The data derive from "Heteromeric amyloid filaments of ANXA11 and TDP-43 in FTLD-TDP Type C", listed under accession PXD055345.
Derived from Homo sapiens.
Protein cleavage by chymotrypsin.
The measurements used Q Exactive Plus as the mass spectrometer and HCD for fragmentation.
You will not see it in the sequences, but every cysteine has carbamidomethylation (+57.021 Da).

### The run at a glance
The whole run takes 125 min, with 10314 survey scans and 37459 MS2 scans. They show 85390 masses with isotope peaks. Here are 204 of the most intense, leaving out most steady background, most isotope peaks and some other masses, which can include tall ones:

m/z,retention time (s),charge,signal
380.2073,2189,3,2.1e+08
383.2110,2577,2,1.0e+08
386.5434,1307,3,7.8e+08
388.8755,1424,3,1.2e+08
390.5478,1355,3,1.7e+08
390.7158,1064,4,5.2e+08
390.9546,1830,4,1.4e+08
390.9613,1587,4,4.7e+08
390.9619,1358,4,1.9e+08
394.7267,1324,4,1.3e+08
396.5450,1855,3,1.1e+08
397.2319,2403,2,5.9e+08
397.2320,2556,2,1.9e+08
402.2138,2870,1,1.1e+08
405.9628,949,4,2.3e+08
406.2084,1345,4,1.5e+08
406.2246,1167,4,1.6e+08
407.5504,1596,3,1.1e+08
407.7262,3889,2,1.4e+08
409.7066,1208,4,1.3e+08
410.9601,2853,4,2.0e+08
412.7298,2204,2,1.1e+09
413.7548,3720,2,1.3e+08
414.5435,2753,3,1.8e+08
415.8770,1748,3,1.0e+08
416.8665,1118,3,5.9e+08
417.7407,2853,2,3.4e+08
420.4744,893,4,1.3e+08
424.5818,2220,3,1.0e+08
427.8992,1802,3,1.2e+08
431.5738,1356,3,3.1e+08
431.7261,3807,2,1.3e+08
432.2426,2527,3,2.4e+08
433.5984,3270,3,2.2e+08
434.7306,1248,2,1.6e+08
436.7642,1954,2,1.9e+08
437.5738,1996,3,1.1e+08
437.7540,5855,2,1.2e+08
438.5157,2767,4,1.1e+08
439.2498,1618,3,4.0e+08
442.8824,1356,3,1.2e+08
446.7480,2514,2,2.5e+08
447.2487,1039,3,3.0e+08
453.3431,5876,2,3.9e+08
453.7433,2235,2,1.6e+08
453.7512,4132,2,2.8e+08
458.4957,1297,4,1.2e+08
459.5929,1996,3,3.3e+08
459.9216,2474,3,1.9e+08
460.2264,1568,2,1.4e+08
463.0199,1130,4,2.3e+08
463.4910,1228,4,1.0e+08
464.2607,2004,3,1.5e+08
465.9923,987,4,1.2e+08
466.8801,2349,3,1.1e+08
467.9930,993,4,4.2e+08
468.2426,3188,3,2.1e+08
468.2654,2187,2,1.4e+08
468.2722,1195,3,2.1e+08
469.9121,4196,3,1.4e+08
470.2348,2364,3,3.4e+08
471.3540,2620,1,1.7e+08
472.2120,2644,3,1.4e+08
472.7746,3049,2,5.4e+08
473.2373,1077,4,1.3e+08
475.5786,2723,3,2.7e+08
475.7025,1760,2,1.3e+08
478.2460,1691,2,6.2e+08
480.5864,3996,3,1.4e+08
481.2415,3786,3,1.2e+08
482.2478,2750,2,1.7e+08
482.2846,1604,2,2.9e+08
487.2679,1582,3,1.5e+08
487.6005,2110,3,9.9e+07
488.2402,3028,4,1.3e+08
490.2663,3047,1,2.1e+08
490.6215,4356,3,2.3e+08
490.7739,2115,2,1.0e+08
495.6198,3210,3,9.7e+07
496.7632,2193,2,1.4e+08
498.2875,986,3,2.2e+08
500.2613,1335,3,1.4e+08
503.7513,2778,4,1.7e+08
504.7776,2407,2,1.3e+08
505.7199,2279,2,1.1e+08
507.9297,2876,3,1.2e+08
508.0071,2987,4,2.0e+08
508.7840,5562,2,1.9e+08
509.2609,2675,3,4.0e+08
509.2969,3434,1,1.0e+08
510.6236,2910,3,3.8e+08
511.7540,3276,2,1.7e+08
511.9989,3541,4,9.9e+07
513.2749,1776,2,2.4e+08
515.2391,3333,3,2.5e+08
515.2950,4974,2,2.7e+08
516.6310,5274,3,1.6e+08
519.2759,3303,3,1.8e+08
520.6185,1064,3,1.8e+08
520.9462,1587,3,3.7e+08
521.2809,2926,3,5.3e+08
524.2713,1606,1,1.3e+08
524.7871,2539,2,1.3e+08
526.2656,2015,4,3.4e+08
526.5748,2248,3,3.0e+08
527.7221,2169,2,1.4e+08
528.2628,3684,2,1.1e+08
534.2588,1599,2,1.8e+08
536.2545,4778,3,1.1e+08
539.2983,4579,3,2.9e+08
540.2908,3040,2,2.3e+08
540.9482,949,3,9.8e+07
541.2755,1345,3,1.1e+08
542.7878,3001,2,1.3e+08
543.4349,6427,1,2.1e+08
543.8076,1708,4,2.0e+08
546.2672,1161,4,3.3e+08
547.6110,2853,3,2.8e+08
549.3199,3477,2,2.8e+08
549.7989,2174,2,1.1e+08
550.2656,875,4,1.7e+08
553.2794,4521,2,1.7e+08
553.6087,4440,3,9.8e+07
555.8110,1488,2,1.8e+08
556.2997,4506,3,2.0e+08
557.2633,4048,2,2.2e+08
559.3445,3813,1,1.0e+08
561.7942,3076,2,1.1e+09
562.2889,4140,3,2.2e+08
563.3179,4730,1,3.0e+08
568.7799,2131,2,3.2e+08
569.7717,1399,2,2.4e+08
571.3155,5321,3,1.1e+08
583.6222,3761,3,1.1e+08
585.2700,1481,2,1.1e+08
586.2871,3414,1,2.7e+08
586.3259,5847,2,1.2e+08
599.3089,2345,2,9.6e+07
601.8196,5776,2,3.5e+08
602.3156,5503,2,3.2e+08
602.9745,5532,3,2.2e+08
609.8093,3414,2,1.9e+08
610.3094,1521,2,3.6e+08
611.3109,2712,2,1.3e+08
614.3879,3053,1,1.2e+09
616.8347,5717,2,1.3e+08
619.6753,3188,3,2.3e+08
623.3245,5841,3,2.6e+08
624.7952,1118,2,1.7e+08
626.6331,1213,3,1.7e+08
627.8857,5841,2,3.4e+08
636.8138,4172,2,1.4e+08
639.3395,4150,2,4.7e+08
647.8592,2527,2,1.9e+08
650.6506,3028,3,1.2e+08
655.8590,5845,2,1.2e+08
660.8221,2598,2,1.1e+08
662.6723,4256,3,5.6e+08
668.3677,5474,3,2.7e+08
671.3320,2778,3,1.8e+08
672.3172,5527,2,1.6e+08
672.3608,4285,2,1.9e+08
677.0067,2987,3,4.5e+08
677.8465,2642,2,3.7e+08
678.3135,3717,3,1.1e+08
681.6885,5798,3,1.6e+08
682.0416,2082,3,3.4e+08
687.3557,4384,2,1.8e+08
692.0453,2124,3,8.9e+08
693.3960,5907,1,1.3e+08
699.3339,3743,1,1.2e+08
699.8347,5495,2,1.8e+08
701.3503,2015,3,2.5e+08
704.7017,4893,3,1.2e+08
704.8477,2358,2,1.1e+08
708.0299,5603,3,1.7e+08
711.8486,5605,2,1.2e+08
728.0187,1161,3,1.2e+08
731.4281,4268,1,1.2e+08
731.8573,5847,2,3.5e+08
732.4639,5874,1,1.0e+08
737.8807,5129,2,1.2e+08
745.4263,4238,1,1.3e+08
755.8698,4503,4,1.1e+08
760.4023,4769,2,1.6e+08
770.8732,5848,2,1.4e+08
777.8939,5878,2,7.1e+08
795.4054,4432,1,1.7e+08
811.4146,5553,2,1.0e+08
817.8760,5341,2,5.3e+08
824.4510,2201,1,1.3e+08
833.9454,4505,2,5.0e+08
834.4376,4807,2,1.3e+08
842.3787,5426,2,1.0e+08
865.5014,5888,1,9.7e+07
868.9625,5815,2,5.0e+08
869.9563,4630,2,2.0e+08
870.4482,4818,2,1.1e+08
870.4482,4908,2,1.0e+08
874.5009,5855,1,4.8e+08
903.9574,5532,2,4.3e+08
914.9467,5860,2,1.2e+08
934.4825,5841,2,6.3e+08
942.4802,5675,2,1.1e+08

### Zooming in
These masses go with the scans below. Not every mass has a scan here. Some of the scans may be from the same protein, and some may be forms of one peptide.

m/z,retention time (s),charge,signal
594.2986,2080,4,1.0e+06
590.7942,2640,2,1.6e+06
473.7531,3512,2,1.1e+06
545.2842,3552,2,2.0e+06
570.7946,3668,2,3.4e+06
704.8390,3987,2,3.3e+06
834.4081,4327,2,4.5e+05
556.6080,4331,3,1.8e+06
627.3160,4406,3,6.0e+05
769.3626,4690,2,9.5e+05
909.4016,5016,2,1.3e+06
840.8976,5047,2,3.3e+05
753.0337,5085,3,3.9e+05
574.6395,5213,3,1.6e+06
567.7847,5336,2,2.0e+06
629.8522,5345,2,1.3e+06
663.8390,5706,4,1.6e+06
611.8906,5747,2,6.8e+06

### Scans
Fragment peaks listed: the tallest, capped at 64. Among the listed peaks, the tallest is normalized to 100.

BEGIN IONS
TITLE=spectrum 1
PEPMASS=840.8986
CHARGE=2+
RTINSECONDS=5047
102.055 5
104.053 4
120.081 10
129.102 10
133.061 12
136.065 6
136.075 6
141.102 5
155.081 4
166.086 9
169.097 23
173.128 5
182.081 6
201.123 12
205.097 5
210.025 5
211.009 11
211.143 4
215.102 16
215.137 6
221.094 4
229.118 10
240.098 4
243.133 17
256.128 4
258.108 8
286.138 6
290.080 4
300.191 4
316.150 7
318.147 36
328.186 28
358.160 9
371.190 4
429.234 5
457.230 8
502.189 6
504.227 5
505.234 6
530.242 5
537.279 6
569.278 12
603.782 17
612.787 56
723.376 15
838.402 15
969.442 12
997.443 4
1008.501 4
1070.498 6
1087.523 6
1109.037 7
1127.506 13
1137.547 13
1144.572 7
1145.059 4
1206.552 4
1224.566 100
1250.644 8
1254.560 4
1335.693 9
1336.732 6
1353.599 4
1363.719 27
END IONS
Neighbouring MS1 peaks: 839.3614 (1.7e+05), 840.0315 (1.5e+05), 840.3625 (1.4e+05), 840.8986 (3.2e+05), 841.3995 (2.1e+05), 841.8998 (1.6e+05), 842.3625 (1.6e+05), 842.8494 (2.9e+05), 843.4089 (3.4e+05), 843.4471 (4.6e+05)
Assigned peaks:
166.086 y1 +F
537.279 y5
723.376 y7 +SV
838.402 y8 +D
969.442 y9 +M
1070.498 y10 +T
1127.506 y11 +G
1224.566 y12 +P
612.787 y12^2
1353.599 y13 +E
215.102 b2 +VD
328.186 b3 +L
457.230 b4 +E
1206.552 y12-H2O
603.782 y12-H2O^2
300.191 a3
429.234 a4
155.081 int. PG
201.123 int. DL-CO
215.137 int. LE-CO
229.118 int. DL
243.133 int. LE
256.128 int. PGT
358.160 int. DLE
102.055 immonium E
104.053 immonium M
120.081 immonium F
Match: VDLEPGTMDSVRSGAF
How sure: 0.99
Source protein: Tubulin beta-3 chain (TUBB3, Q13509)

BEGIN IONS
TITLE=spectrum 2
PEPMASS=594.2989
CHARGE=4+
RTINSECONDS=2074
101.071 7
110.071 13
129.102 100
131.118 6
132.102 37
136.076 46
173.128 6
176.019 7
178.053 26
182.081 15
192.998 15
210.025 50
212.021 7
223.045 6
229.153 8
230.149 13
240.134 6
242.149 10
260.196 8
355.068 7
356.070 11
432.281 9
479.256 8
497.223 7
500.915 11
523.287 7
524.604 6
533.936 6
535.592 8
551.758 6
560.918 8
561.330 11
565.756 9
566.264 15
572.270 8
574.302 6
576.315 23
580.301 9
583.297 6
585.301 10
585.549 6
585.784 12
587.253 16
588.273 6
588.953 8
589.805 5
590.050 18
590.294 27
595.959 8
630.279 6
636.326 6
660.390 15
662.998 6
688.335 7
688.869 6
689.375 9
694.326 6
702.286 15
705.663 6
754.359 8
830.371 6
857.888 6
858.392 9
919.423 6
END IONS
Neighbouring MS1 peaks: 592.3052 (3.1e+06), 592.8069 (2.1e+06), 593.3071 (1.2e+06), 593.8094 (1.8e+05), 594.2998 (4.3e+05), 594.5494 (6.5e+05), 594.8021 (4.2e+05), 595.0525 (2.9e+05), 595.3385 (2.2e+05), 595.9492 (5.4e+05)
Assigned peaks:
132.102 y1 +L
260.196 y2 +K
432.281 y4 +AT
561.330 y5 +E
660.390 y6 +V
587.253 b5
702.286 b6 +D
830.371 b7 +K
497.223 b8^2 +Y
565.756 b9^2 +H
630.279 b10^2 +E
694.326 b11^2 +K
857.888 b14^2 +QAQ
572.270 b14^3
705.663 b18^3
589.805 parent-H2O^4
590.050 parent-NH3^4
101.071 immonium Q
110.071 immonium H
136.076 immonium Y
858.392 b14^2 iso1
Match: SMRPDDKYHEKQAQVEATKL
How sure: 0.99
Source protein: Presequence protease, mitochondrial (PITRM1, Q5JRX3)

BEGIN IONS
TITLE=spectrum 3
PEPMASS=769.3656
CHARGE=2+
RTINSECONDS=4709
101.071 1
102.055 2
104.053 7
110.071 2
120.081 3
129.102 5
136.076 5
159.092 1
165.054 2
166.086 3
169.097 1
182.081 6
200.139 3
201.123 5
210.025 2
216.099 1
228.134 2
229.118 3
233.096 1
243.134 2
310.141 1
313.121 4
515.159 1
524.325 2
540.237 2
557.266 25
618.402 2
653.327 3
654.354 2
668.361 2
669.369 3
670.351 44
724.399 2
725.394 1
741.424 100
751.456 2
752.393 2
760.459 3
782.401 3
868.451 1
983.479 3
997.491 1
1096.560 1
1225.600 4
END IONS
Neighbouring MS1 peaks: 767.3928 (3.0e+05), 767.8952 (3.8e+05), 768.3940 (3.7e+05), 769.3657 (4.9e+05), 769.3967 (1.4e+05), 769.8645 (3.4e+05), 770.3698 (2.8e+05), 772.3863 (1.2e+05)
Assigned peaks:
182.081 y1 +Y
313.121 y2 +M
229.118 b2 +DL
983.479 b10
1096.560 b11 +L
1225.600 b12 +E
540.237 b6-H2O
201.123 a2
101.071 immonium Q
102.055 immonium E
104.053 immonium M
136.076 immonium Y
Match: DLSQGGPKEALEMY
How sure: 0.90
Source protein: Diacylglycerol kinase zeta (DGKZ, Q13574)

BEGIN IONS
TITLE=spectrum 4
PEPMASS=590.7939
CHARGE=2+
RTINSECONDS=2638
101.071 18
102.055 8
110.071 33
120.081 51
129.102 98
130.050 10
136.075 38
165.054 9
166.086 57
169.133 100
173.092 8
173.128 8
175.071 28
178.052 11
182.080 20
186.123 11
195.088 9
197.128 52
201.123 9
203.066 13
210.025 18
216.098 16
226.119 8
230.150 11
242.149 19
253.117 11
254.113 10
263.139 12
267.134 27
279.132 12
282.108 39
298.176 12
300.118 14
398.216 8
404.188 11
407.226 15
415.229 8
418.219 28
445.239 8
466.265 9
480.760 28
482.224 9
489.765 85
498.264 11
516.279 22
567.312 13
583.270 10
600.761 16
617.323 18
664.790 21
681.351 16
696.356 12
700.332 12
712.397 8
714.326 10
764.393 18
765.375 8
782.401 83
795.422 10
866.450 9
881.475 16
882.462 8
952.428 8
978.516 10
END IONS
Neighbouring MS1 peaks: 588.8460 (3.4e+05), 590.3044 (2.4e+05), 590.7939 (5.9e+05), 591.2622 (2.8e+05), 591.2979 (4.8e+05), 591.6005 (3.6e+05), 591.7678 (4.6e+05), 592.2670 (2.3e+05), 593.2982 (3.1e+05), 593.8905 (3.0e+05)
Assigned peaks:
166.086 y1 +F
267.134 y2 +T
466.265 y4 +KA
567.312 y5 +T
681.351 y6 +N
782.401 y7 +T
881.475 y8 +V
978.516 y9 +P
489.765 y9^2
203.066 b2 +DS
300.118 b3 +P
764.393 y7-H2O
765.375 y7-NH3
480.760 y9-H2O^2
282.108 b3-H2O
482.224 b5-H2O
175.071 a2
298.176 int. PVT
415.229 int. NTKA
445.239 int. TNTK
120.081 immonium F
Match: DSPVTNTKATF
How sure: 0.99
Source protein: Acyl-CoA synthetase short-chain family member 3, mitochondrial (ACSS3, Q9H6R3)

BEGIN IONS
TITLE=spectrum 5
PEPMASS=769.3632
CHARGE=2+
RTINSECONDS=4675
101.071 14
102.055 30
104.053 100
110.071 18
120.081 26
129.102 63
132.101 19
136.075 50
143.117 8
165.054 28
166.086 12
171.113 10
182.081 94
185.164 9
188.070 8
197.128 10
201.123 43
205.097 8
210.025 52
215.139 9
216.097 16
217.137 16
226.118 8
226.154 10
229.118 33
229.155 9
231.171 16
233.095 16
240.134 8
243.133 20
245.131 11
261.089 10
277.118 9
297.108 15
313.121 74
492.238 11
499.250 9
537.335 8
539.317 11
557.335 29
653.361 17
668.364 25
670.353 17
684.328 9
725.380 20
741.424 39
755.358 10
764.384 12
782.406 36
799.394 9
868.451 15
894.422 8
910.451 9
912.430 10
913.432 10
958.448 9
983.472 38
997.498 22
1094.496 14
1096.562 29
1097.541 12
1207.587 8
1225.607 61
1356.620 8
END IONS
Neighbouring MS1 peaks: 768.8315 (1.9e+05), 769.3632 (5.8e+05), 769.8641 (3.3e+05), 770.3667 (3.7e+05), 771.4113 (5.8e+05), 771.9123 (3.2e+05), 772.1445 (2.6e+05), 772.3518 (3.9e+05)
The same precursor as scan 3. The peaks in common include that scan's b2, b10, b11, b12, y1 and y2.
Assigned peaks:
182.081 y1 +Y
313.121 y2 +M
229.118 b2 +DL
912.430 b9
983.472 b10 +A
492.238 b10^2
1096.562 b11 +L
1225.607 b12 +E
1356.620 b13 +M
894.422 b9-H2O
1207.587 b12-H2O
201.123 a2
215.139 int. LE-CO
216.097 int. SQ
226.154 int. PK
233.095 int. EM-CO
243.133 int. LE
261.089 int. EM
539.317 int. PKEAL
101.071 immonium Q
102.055 immonium E
104.053 immonium M
136.075 immonium Y
913.432 b9 iso1
Match: DLSQGGPKEALEMY
How sure: 0.90
Source protein: Diacylglycerol kinase zeta (DGKZ, Q13574)

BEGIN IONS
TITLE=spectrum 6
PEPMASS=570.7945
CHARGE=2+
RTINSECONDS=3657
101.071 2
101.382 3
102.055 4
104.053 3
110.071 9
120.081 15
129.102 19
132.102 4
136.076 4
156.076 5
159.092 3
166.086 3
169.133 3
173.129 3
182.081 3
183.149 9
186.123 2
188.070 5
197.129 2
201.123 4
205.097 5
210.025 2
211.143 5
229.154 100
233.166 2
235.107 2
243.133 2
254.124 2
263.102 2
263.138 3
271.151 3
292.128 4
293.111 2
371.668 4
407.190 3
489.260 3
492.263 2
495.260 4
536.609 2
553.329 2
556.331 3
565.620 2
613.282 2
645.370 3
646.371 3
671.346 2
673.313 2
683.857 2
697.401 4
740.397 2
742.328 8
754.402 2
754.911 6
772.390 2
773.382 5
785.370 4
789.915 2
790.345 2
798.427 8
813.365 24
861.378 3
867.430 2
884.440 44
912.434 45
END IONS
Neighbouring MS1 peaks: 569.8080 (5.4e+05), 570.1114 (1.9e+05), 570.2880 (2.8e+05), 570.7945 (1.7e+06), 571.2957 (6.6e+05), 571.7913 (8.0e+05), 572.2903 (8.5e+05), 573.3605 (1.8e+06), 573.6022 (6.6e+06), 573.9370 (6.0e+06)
Assigned peaks:
132.102 y1 +L
229.154 y2 +P
773.382 y7
271.151 b2 +NR
613.282 b5 +PNM
742.328 b6 +E
371.668 b6^2
813.365 b7 +A
407.190 b7^2
912.434 b8 +V
211.143 y2-H2O
254.124 b2-NH3
785.370 a7
884.440 a8
169.133 int. VP-CO
197.129 int. VP
102.055 immonium E
104.053 immonium M
Match: NRPNMEAVPL
How sure: 0.99
Source protein: Acyl-CoA synthetase short-chain family member 3, mitochondrial (ACSS3, Q9H6R3)

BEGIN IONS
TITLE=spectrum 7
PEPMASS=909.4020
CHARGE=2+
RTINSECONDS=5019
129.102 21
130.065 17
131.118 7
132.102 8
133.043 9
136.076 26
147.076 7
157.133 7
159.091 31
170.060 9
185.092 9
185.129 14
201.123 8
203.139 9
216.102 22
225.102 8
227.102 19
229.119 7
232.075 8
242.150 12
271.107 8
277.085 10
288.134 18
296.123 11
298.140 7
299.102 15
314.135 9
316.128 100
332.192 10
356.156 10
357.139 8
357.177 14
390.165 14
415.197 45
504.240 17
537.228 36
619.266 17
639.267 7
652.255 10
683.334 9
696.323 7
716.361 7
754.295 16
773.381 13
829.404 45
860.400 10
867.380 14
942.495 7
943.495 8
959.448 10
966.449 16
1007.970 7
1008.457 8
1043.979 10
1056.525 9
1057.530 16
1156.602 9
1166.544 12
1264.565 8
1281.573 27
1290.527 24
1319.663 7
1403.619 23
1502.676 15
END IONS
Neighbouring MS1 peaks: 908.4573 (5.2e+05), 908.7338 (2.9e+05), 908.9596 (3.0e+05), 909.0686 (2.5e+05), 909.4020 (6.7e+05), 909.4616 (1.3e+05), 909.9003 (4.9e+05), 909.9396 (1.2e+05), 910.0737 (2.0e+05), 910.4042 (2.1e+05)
Assigned peaks:
296.123 y2 +NY
537.228 y5 +PSG
652.255 y6 +D
1290.527 y12
1403.619 y13 +I
1502.676 y14 +V
316.128 b2 +WE
415.197 b3 +V
1166.544 b10
1281.573 b11 +D
288.134 a2
356.156 int. PSGN
357.139 int. DPSG
136.076 immonium Y
159.091 immonium W
Match: WEVISDEHGIDPSGNY
How sure: 0.90
Source protein: Tubulin beta-3 chain (TUBB3, Q13509)

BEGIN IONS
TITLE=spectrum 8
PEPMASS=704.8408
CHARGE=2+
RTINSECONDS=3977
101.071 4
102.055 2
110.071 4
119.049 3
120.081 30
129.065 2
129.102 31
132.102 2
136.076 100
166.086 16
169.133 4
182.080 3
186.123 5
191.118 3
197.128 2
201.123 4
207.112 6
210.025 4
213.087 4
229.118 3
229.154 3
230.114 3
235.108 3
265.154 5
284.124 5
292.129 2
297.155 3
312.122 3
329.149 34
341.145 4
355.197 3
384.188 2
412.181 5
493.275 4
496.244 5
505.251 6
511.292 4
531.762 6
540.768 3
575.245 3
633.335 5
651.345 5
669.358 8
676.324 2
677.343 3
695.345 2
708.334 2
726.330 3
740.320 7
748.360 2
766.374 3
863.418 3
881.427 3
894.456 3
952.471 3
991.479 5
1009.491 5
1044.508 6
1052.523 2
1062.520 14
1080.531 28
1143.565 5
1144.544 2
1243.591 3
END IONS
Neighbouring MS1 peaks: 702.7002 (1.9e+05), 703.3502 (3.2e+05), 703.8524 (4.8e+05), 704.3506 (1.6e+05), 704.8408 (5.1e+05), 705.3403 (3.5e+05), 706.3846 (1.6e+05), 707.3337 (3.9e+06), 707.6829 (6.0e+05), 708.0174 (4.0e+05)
Assigned peaks:
166.086 y1 +F
329.149 y2 +Y
740.320 y7
511.292 b5
669.358 b7 +GT
881.427 b9 +PD
952.471 b10 +A
1009.491 b11 +G
505.251 b11^2
1080.531 b12 +A
540.768 b12^2
1243.591 b13 +Y
297.155 b3-H2O
493.275 b5-H2O
651.345 b7-H2O
863.418 b9-H2O
991.479 b11-H2O
496.244 b11-H2O^2
1062.520 b12-H2O
531.762 b12-H2O^2
102.055 a1
101.071 int. AG-CO
129.065 int. AG
169.133 int. PV-CO
186.123 int. GK
197.128 int. PV
207.112 int. AY-CO
213.087 int. PD
235.108 int. AY
284.124 int. PDA
292.129 int. GAY
341.145 int. PDAG
355.197 int. PVGT
412.181 int. PDAGA
575.245 int. PDAGAY
120.081 immonium F
136.076 immonium Y
Match: EGKPVGTPDAGAYF
How sure: 0.99
Source protein: Acyl-CoA synthetase short-chain family member 3, mitochondrial (ACSS3, Q9H6R3)

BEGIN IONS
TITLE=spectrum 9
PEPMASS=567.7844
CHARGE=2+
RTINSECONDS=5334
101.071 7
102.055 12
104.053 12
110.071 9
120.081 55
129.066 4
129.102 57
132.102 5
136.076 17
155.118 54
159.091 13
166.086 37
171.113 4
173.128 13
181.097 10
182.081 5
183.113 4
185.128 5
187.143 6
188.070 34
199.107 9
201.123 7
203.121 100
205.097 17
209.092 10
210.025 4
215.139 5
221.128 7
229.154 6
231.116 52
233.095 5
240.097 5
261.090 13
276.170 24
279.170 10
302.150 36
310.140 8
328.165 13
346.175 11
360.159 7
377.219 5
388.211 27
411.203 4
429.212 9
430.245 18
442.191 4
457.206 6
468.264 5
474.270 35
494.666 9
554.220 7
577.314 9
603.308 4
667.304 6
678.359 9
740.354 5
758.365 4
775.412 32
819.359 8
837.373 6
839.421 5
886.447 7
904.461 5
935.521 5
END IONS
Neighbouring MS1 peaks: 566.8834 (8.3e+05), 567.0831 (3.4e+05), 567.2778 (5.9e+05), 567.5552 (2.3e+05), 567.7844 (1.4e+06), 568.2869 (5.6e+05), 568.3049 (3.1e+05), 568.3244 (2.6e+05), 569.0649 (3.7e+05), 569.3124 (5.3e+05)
Assigned peaks:
205.097 y1 +W
302.150 y2 +P
430.245 y3 +K
577.314 y4 +F
678.359 y5 +T
775.412 y6 +P
388.211 y6^2
904.461 y7 +E
231.116 b2 +VM
360.159 b3 +E
457.206 b4 +P
886.447 y7-H2O
203.121 a2
171.113 int. PT-CO
181.097 int. PT-H2O
199.107 int. PT
233.095 int. ME-CO
261.090 int. ME
276.170 int. FK
328.165 int. PTF-H2O
346.175 int. PTF
377.219 int. TFK
474.270 int. PTFK
102.055 immonium E
104.053 immonium M
120.081 immonium F
159.091 immonium W
Match: VMEPTFKPW
How sure: 0.99
Source protein: Presequence protease, mitochondrial (PITRM1, Q5JRX3)

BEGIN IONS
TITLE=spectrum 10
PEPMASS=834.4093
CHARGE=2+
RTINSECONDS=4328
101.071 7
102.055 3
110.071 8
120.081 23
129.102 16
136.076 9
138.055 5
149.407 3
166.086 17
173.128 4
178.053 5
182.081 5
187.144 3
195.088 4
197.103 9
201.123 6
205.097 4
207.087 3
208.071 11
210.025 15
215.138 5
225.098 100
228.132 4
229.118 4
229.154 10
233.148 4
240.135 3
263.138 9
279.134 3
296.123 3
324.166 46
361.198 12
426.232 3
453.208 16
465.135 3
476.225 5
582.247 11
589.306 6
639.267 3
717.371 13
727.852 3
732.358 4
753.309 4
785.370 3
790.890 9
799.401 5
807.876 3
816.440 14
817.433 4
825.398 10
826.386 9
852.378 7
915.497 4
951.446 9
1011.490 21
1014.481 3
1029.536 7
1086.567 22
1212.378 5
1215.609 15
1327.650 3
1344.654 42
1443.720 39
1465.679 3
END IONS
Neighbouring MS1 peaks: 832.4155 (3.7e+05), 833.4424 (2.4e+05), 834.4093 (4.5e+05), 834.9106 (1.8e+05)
Assigned peaks:
205.097 y1 +W
361.198 y2 +R
476.225 y3 +D
589.306 y4 +L
717.371 y5 +Q
816.440 y6 +V
915.497 y7 +V
1029.536 y8 +N
1086.567 y9 +G
1215.609 y10 +E
1344.654 y11 +E
1443.720 y12 +V
790.890 y13^2 +H
225.098 b2 +SH
324.166 b3 +V
453.208 b4 +E
582.247 b5 +E
639.267 b6 +G
753.309 b7 +N
852.378 b8 +V
951.446 b9 +V
732.358 b13^2
799.401 y6-NH3
1327.650 y11-NH3
207.087 b2-H2O
197.103 a2
825.398 parent-H2O^2
201.123 int. VE-CO
228.132 int. VQ
229.118 int. VE
101.071 immonium Q
102.055 immonium E
110.071 immonium H
Match: SHVEEGNVVQLDRW
How sure: 0.99
Source protein: Diacylglycerol kinase zeta (DGKZ, Q13574)

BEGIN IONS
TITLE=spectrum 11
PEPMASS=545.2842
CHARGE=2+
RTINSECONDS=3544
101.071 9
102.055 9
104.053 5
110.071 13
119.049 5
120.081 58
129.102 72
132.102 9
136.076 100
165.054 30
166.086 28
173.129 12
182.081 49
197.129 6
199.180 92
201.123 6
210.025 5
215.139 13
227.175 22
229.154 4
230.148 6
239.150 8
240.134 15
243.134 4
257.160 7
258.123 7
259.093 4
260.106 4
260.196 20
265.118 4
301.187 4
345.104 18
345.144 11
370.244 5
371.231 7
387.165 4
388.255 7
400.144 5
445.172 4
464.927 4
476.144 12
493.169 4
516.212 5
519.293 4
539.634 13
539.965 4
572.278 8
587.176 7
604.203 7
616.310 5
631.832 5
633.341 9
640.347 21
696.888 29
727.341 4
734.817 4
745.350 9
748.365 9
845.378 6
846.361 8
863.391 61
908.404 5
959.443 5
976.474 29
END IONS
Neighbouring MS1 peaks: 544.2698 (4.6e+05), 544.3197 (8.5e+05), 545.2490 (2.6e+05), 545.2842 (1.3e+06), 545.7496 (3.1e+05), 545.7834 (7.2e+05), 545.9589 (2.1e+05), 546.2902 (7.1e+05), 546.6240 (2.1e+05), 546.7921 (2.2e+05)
Assigned peaks:
132.102 y1 +L
260.196 y2 +K
388.255 y3 +Q
519.293 y4 +M
633.341 y5 +N
748.365 y6 +D
863.391 y7 +D
976.474 y8 +L
227.175 b2 +IL
370.244 y3-H2O
371.231 y3-NH3
616.310 y5-NH3
845.378 y7-H2O
846.361 y7-NH3
959.443 y8-NH3
199.180 a2
345.104 int. DDN
476.144 int. DDNM
101.071 immonium Q
104.053 immonium M
Match: ILDDNMQKL
How sure: 0.99
Source protein: Acyl-CoA synthetase short-chain family member 3, mitochondrial (ACSS3, Q9H6R3)

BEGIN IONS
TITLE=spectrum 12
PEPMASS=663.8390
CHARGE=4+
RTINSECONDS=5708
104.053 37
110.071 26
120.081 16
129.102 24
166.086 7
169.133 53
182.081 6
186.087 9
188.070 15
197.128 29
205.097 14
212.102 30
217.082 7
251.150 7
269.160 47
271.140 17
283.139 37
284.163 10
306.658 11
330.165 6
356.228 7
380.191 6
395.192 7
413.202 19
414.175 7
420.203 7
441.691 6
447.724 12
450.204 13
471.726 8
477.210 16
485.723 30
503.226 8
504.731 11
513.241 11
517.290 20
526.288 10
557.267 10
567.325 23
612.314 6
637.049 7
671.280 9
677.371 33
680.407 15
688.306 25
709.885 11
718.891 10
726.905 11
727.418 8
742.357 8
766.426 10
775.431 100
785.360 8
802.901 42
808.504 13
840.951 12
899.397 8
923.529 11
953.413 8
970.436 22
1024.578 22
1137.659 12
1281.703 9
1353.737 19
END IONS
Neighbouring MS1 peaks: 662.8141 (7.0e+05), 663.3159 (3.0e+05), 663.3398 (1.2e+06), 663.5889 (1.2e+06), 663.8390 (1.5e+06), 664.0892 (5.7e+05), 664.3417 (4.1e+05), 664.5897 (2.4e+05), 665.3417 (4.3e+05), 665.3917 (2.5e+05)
Assigned peaks:
269.160 y2 +HL
567.325 y5 +GLQ
284.163 y5^2
680.407 y6 +L
808.504 y7 +K
923.529 y8 +D
1024.578 y9 +T
1137.659 y10 +L
1353.737 y12 +SE
677.371 y12^2
726.905 y13^2 +V
775.431 y14^2 +P
517.290 y14^3
840.951 y15^2 +M
186.087 b2 +AN
557.267 b5 +KQD
688.306 b6 +M
785.360 b7 +P
899.397 b8 +N
450.204 b8^2
970.436 b9 +A
485.723 b9^2
251.150 y2-H2O
380.191 y3-NH3
766.426 y14-H2O^2
671.280 b6-NH3
441.691 b8-NH3^2
953.413 b9-NH3
477.210 b9-NH3^2
169.133 int. PV-CO
197.128 int. PV
212.102 int. PN
217.082 int. SE
283.139 int. PNA
330.165 int. SEL
413.202 int. PVSE
503.226 int. KQDM
526.288 int. PVSEL
104.053 immonium M
110.071 immonium H
Match: ANKQDMPNAMPVSELTDKLGLQHL isolated at M+2
How sure: 0.99
Source protein: ADP-ribosylation factor 5 (ARF5, P84085)

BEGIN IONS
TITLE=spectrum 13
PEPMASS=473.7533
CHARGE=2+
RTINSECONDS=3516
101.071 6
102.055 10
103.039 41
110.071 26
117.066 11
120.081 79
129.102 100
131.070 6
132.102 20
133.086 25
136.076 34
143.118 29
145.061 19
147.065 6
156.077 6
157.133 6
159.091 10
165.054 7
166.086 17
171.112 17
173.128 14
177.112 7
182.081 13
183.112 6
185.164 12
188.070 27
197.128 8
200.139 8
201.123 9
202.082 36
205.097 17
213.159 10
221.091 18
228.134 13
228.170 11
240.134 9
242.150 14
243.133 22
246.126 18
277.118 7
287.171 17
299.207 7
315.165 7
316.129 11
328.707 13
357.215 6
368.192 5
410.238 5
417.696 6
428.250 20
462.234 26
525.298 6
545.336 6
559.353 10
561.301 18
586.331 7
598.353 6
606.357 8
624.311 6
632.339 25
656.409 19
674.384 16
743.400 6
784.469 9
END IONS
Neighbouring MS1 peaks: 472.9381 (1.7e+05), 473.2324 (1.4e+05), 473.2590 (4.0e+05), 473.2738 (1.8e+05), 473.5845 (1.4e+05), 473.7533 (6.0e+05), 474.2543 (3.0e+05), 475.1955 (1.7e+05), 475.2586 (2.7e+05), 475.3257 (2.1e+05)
Assigned peaks:
205.097 y1 +W
462.234 y3 +KE
561.301 y4 +V
632.339 y5 +A
145.061 b2 +SG
202.082 b3 +G
315.165 b4 +L
316.129 y2-H2O
368.192 b5-H2O
117.066 a2
287.171 a4
102.055 immonium E
159.091 immonium W
Match: SGGLAVKEW
How sure: 0.99
Source protein: Methylated-DNA--protein-cysteine methyltransferase (MGMT, P16455)

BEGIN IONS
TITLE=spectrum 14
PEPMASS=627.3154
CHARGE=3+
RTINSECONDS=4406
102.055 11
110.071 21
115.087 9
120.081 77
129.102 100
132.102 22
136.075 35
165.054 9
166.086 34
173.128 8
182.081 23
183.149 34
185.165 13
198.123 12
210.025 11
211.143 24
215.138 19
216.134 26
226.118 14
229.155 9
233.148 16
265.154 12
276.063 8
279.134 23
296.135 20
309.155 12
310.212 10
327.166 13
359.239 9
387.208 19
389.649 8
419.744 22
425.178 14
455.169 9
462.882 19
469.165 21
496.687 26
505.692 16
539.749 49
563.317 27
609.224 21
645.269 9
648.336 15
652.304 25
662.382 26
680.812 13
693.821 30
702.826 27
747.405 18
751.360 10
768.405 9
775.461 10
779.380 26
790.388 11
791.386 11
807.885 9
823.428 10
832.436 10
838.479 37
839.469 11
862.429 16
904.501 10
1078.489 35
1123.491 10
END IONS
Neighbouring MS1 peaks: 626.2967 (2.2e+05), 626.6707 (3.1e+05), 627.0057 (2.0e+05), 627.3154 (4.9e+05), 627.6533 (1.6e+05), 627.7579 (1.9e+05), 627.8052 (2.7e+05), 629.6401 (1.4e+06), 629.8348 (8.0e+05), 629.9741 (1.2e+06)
Assigned peaks:
166.086 y1 +F
265.154 y2 +V
779.380 b6
1078.489 b9 +PSD
539.749 b9^2
652.304 b11^2 +PQ
702.826 b12^2 +T
751.360 b13^2 +P
693.821 b12-H2O^2
309.155 int. PQT-H2O
310.212 int. PLV
327.166 int. PQT
102.055 immonium E
110.071 immonium H
120.081 immonium F
Match: RLEHENPSDPQTPLVF isolated at M+1
How sure: 0.90
Source protein: Presequence protease, mitochondrial (PITRM1, Q5JRX3)

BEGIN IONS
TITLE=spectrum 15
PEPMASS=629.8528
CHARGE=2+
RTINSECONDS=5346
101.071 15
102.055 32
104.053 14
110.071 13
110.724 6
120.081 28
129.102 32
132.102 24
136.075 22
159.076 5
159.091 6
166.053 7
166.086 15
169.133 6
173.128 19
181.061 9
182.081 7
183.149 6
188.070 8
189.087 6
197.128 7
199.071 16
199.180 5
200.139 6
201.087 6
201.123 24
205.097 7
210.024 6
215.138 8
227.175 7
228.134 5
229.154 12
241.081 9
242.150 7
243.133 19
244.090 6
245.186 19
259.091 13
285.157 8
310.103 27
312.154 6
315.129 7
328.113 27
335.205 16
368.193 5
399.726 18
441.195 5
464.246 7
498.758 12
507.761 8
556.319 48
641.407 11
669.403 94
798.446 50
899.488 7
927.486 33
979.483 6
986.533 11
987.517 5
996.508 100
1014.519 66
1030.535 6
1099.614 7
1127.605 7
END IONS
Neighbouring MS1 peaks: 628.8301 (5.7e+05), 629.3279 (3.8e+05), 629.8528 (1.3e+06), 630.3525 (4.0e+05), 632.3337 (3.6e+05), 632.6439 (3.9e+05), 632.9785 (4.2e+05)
Assigned peaks:
132.102 y1 +L
245.186 y2 +I
556.319 b6
669.403 b7 +I
335.205 b7^2
798.446 b8 +E
399.726 b8^2
927.486 b9 +E
464.246 b9^2
1014.519 b10 +S
507.761 b10^2
1127.605 b11 +I
227.175 y2-H2O
996.508 b10-H2O
498.758 b10-H2O^2
641.407 a7
899.488 a9
1099.614 a11
159.076 int. SA
173.128 int. IS-CO
201.123 int. IS
215.138 int. IE-CO
241.081 int. EE-H2O
242.150 int. GAI
243.133 int. IE
259.091 int. EE
102.055 immonium E
Match: RISAGAIEESIL
How sure: 0.99
Source protein: Acyl-CoA synthetase short-chain family member 3, mitochondrial (ACSS3, Q9H6R3)

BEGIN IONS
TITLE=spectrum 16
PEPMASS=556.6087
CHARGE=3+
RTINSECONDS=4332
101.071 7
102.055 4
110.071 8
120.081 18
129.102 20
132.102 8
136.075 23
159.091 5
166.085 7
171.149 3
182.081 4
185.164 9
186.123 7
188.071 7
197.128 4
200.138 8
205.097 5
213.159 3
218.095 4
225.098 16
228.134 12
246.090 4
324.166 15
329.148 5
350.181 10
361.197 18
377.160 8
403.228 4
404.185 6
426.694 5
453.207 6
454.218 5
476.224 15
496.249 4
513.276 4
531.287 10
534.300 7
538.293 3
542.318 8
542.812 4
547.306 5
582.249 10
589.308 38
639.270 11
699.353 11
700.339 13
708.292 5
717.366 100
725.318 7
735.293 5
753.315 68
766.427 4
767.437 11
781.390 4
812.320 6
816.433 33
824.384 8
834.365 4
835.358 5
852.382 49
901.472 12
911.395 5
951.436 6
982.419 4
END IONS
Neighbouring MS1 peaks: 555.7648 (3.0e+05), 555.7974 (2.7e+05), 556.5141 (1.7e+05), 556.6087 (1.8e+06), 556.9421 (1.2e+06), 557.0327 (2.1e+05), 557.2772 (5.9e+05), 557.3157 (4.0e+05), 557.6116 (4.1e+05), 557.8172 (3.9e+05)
The same neutral mass as scan 10, in a different charge state and at about the same time. Recurring here: scan 10's b7, b8, y1, y2, y3, y4, y5 and y6.
Assigned peaks:
205.097 y1 +W
361.197 y2 +R
476.224 y3 +D
589.308 y4 +L
717.366 y5 +Q
816.433 y6 +V
225.098 b2 +SH
324.166 b3 +V
453.207 b4 +E
582.249 b5 +E
639.270 b6 +G
753.315 b7 +N
377.160 b7^2
852.382 b8 +V
426.694 b8^2
699.353 y5-H2O
700.339 y5-NH3
350.181 y5-H2O^2
834.365 b8-H2O
835.358 b8-NH3
725.318 a7
824.384 a8
200.138 int. VQ-CO
228.134 int. VQ
513.276 int. QLDR
101.071 immonium Q
102.055 immonium E
110.071 immonium H
159.091 immonium W
Match: SHVEEGNVVQLDRW
How sure: 0.99
Source protein: Diacylglycerol kinase zeta (DGKZ, Q13574)

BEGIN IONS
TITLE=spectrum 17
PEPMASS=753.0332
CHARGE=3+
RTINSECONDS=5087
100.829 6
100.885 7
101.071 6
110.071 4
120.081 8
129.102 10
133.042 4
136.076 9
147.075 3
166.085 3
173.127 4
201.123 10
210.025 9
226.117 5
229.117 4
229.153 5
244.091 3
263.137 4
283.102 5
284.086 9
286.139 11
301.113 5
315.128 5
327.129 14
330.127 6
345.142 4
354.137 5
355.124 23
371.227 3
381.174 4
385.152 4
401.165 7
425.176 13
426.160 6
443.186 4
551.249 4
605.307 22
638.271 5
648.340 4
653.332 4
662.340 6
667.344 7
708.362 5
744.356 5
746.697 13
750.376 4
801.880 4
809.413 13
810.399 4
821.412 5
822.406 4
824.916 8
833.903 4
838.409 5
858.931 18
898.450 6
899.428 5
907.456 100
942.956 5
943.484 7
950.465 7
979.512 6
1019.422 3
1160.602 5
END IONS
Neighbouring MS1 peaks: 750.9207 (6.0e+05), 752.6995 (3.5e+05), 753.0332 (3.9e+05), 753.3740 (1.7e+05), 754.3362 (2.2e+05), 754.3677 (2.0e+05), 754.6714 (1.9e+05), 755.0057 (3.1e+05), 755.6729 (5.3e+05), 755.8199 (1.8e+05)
Assigned peaks:
166.085 y1 +F
551.249 y4 +RND
750.376 y6 +AK
821.412 y7 +A
950.465 y8 +E
653.332 y11^2 +ELI
810.399 y14^2 +QGE
858.931 y15^2 +P
907.456 y16^2 +P
942.956 y17^2 +A
301.113 b3 +QGD
443.186 b5 +AA
801.880 y14-NH3^2
898.450 y16-H2O^2
283.102 b3-H2O
284.086 b3-NH3
354.137 b4-H2O
355.124 b4-NH3
425.176 b5-H2O
426.160 b5-NH3
101.071 a1
746.697 parent-H2O^3
226.117 int. PQ
244.091 int. GDA
315.128 int. QGE
638.271 int. PPQGEE
120.081 immonium F
Match: QGDAAPPQGEELIEAAKRNDF isolated at M+1
How sure: 0.99
Source protein: Diacylglycerol kinase zeta (DGKZ, Q13574)

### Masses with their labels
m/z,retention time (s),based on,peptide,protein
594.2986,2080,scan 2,SMRPDDKYHEKQAQVEATKL,PITRM1
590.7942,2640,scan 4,DSPVTNTKATF,ACSS3
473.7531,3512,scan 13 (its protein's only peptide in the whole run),SGGLAVKEW,MGMT (rests on one peptide)
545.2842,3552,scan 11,ILDDNMQKL,ACSS3
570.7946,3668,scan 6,NRPNMEAVPL,ACSS3
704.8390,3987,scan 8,EGKPVGTPDAGAYF,ACSS3
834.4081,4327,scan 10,SHVEEGNVVQLDRW,DGKZ
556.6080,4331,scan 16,SHVEEGNVVQLDRW,DGKZ
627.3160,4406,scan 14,RLEHENPSDPQTPLVF isolated at M+1,PITRM1
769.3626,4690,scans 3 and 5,DLSQGGPKEALEMY,DGKZ
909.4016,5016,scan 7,WEVISDEHGIDPSGNY,TUBB3
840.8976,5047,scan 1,VDLEPGTMDSVRSGAF,TUBB3
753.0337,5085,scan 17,QGDAAPPQGEELIEAAKRNDF isolated at M+1,DGKZ
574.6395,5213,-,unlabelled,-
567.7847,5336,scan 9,VMEPTFKPW,PITRM1
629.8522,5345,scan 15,RISAGAIEESIL,ACSS3
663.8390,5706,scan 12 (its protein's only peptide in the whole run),ANKQDMPNAMPVSELTDKLGLQHL isolated at M+2,ARF5 (rests on one peptide)
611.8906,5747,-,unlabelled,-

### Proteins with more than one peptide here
- Scans 1 and 7: 2 peptides of Tubulin beta-3 chain (TUBB3, Q13509). These scans cover residues 21-36 and 66-81 of its 450 residues.
- Scans 2, 9 and 14: 3 peptides of Presequence protease, mitochondrial (PITRM1, Q5JRX3). These scans cover residues 183-198, 503-522 and 843-851 of its 1037 residues.
- Scans 3, 5, 10, 16 and 17: 3 peptides of Diacylglycerol kinase zeta (DGKZ, Q13574). These scans cover residues 327-340, 406-419 and 783-803 of its 928 residues.
- Scans 4, 6, 8, 11 and 15: 5 peptides of Acyl-CoA synthetase short-chain family member 3, mitochondrial (ACSS3, Q9H6R3). These scans cover residues 134-144, 256-265, 366-379, 486-494 and 565-576 of its 686 residues.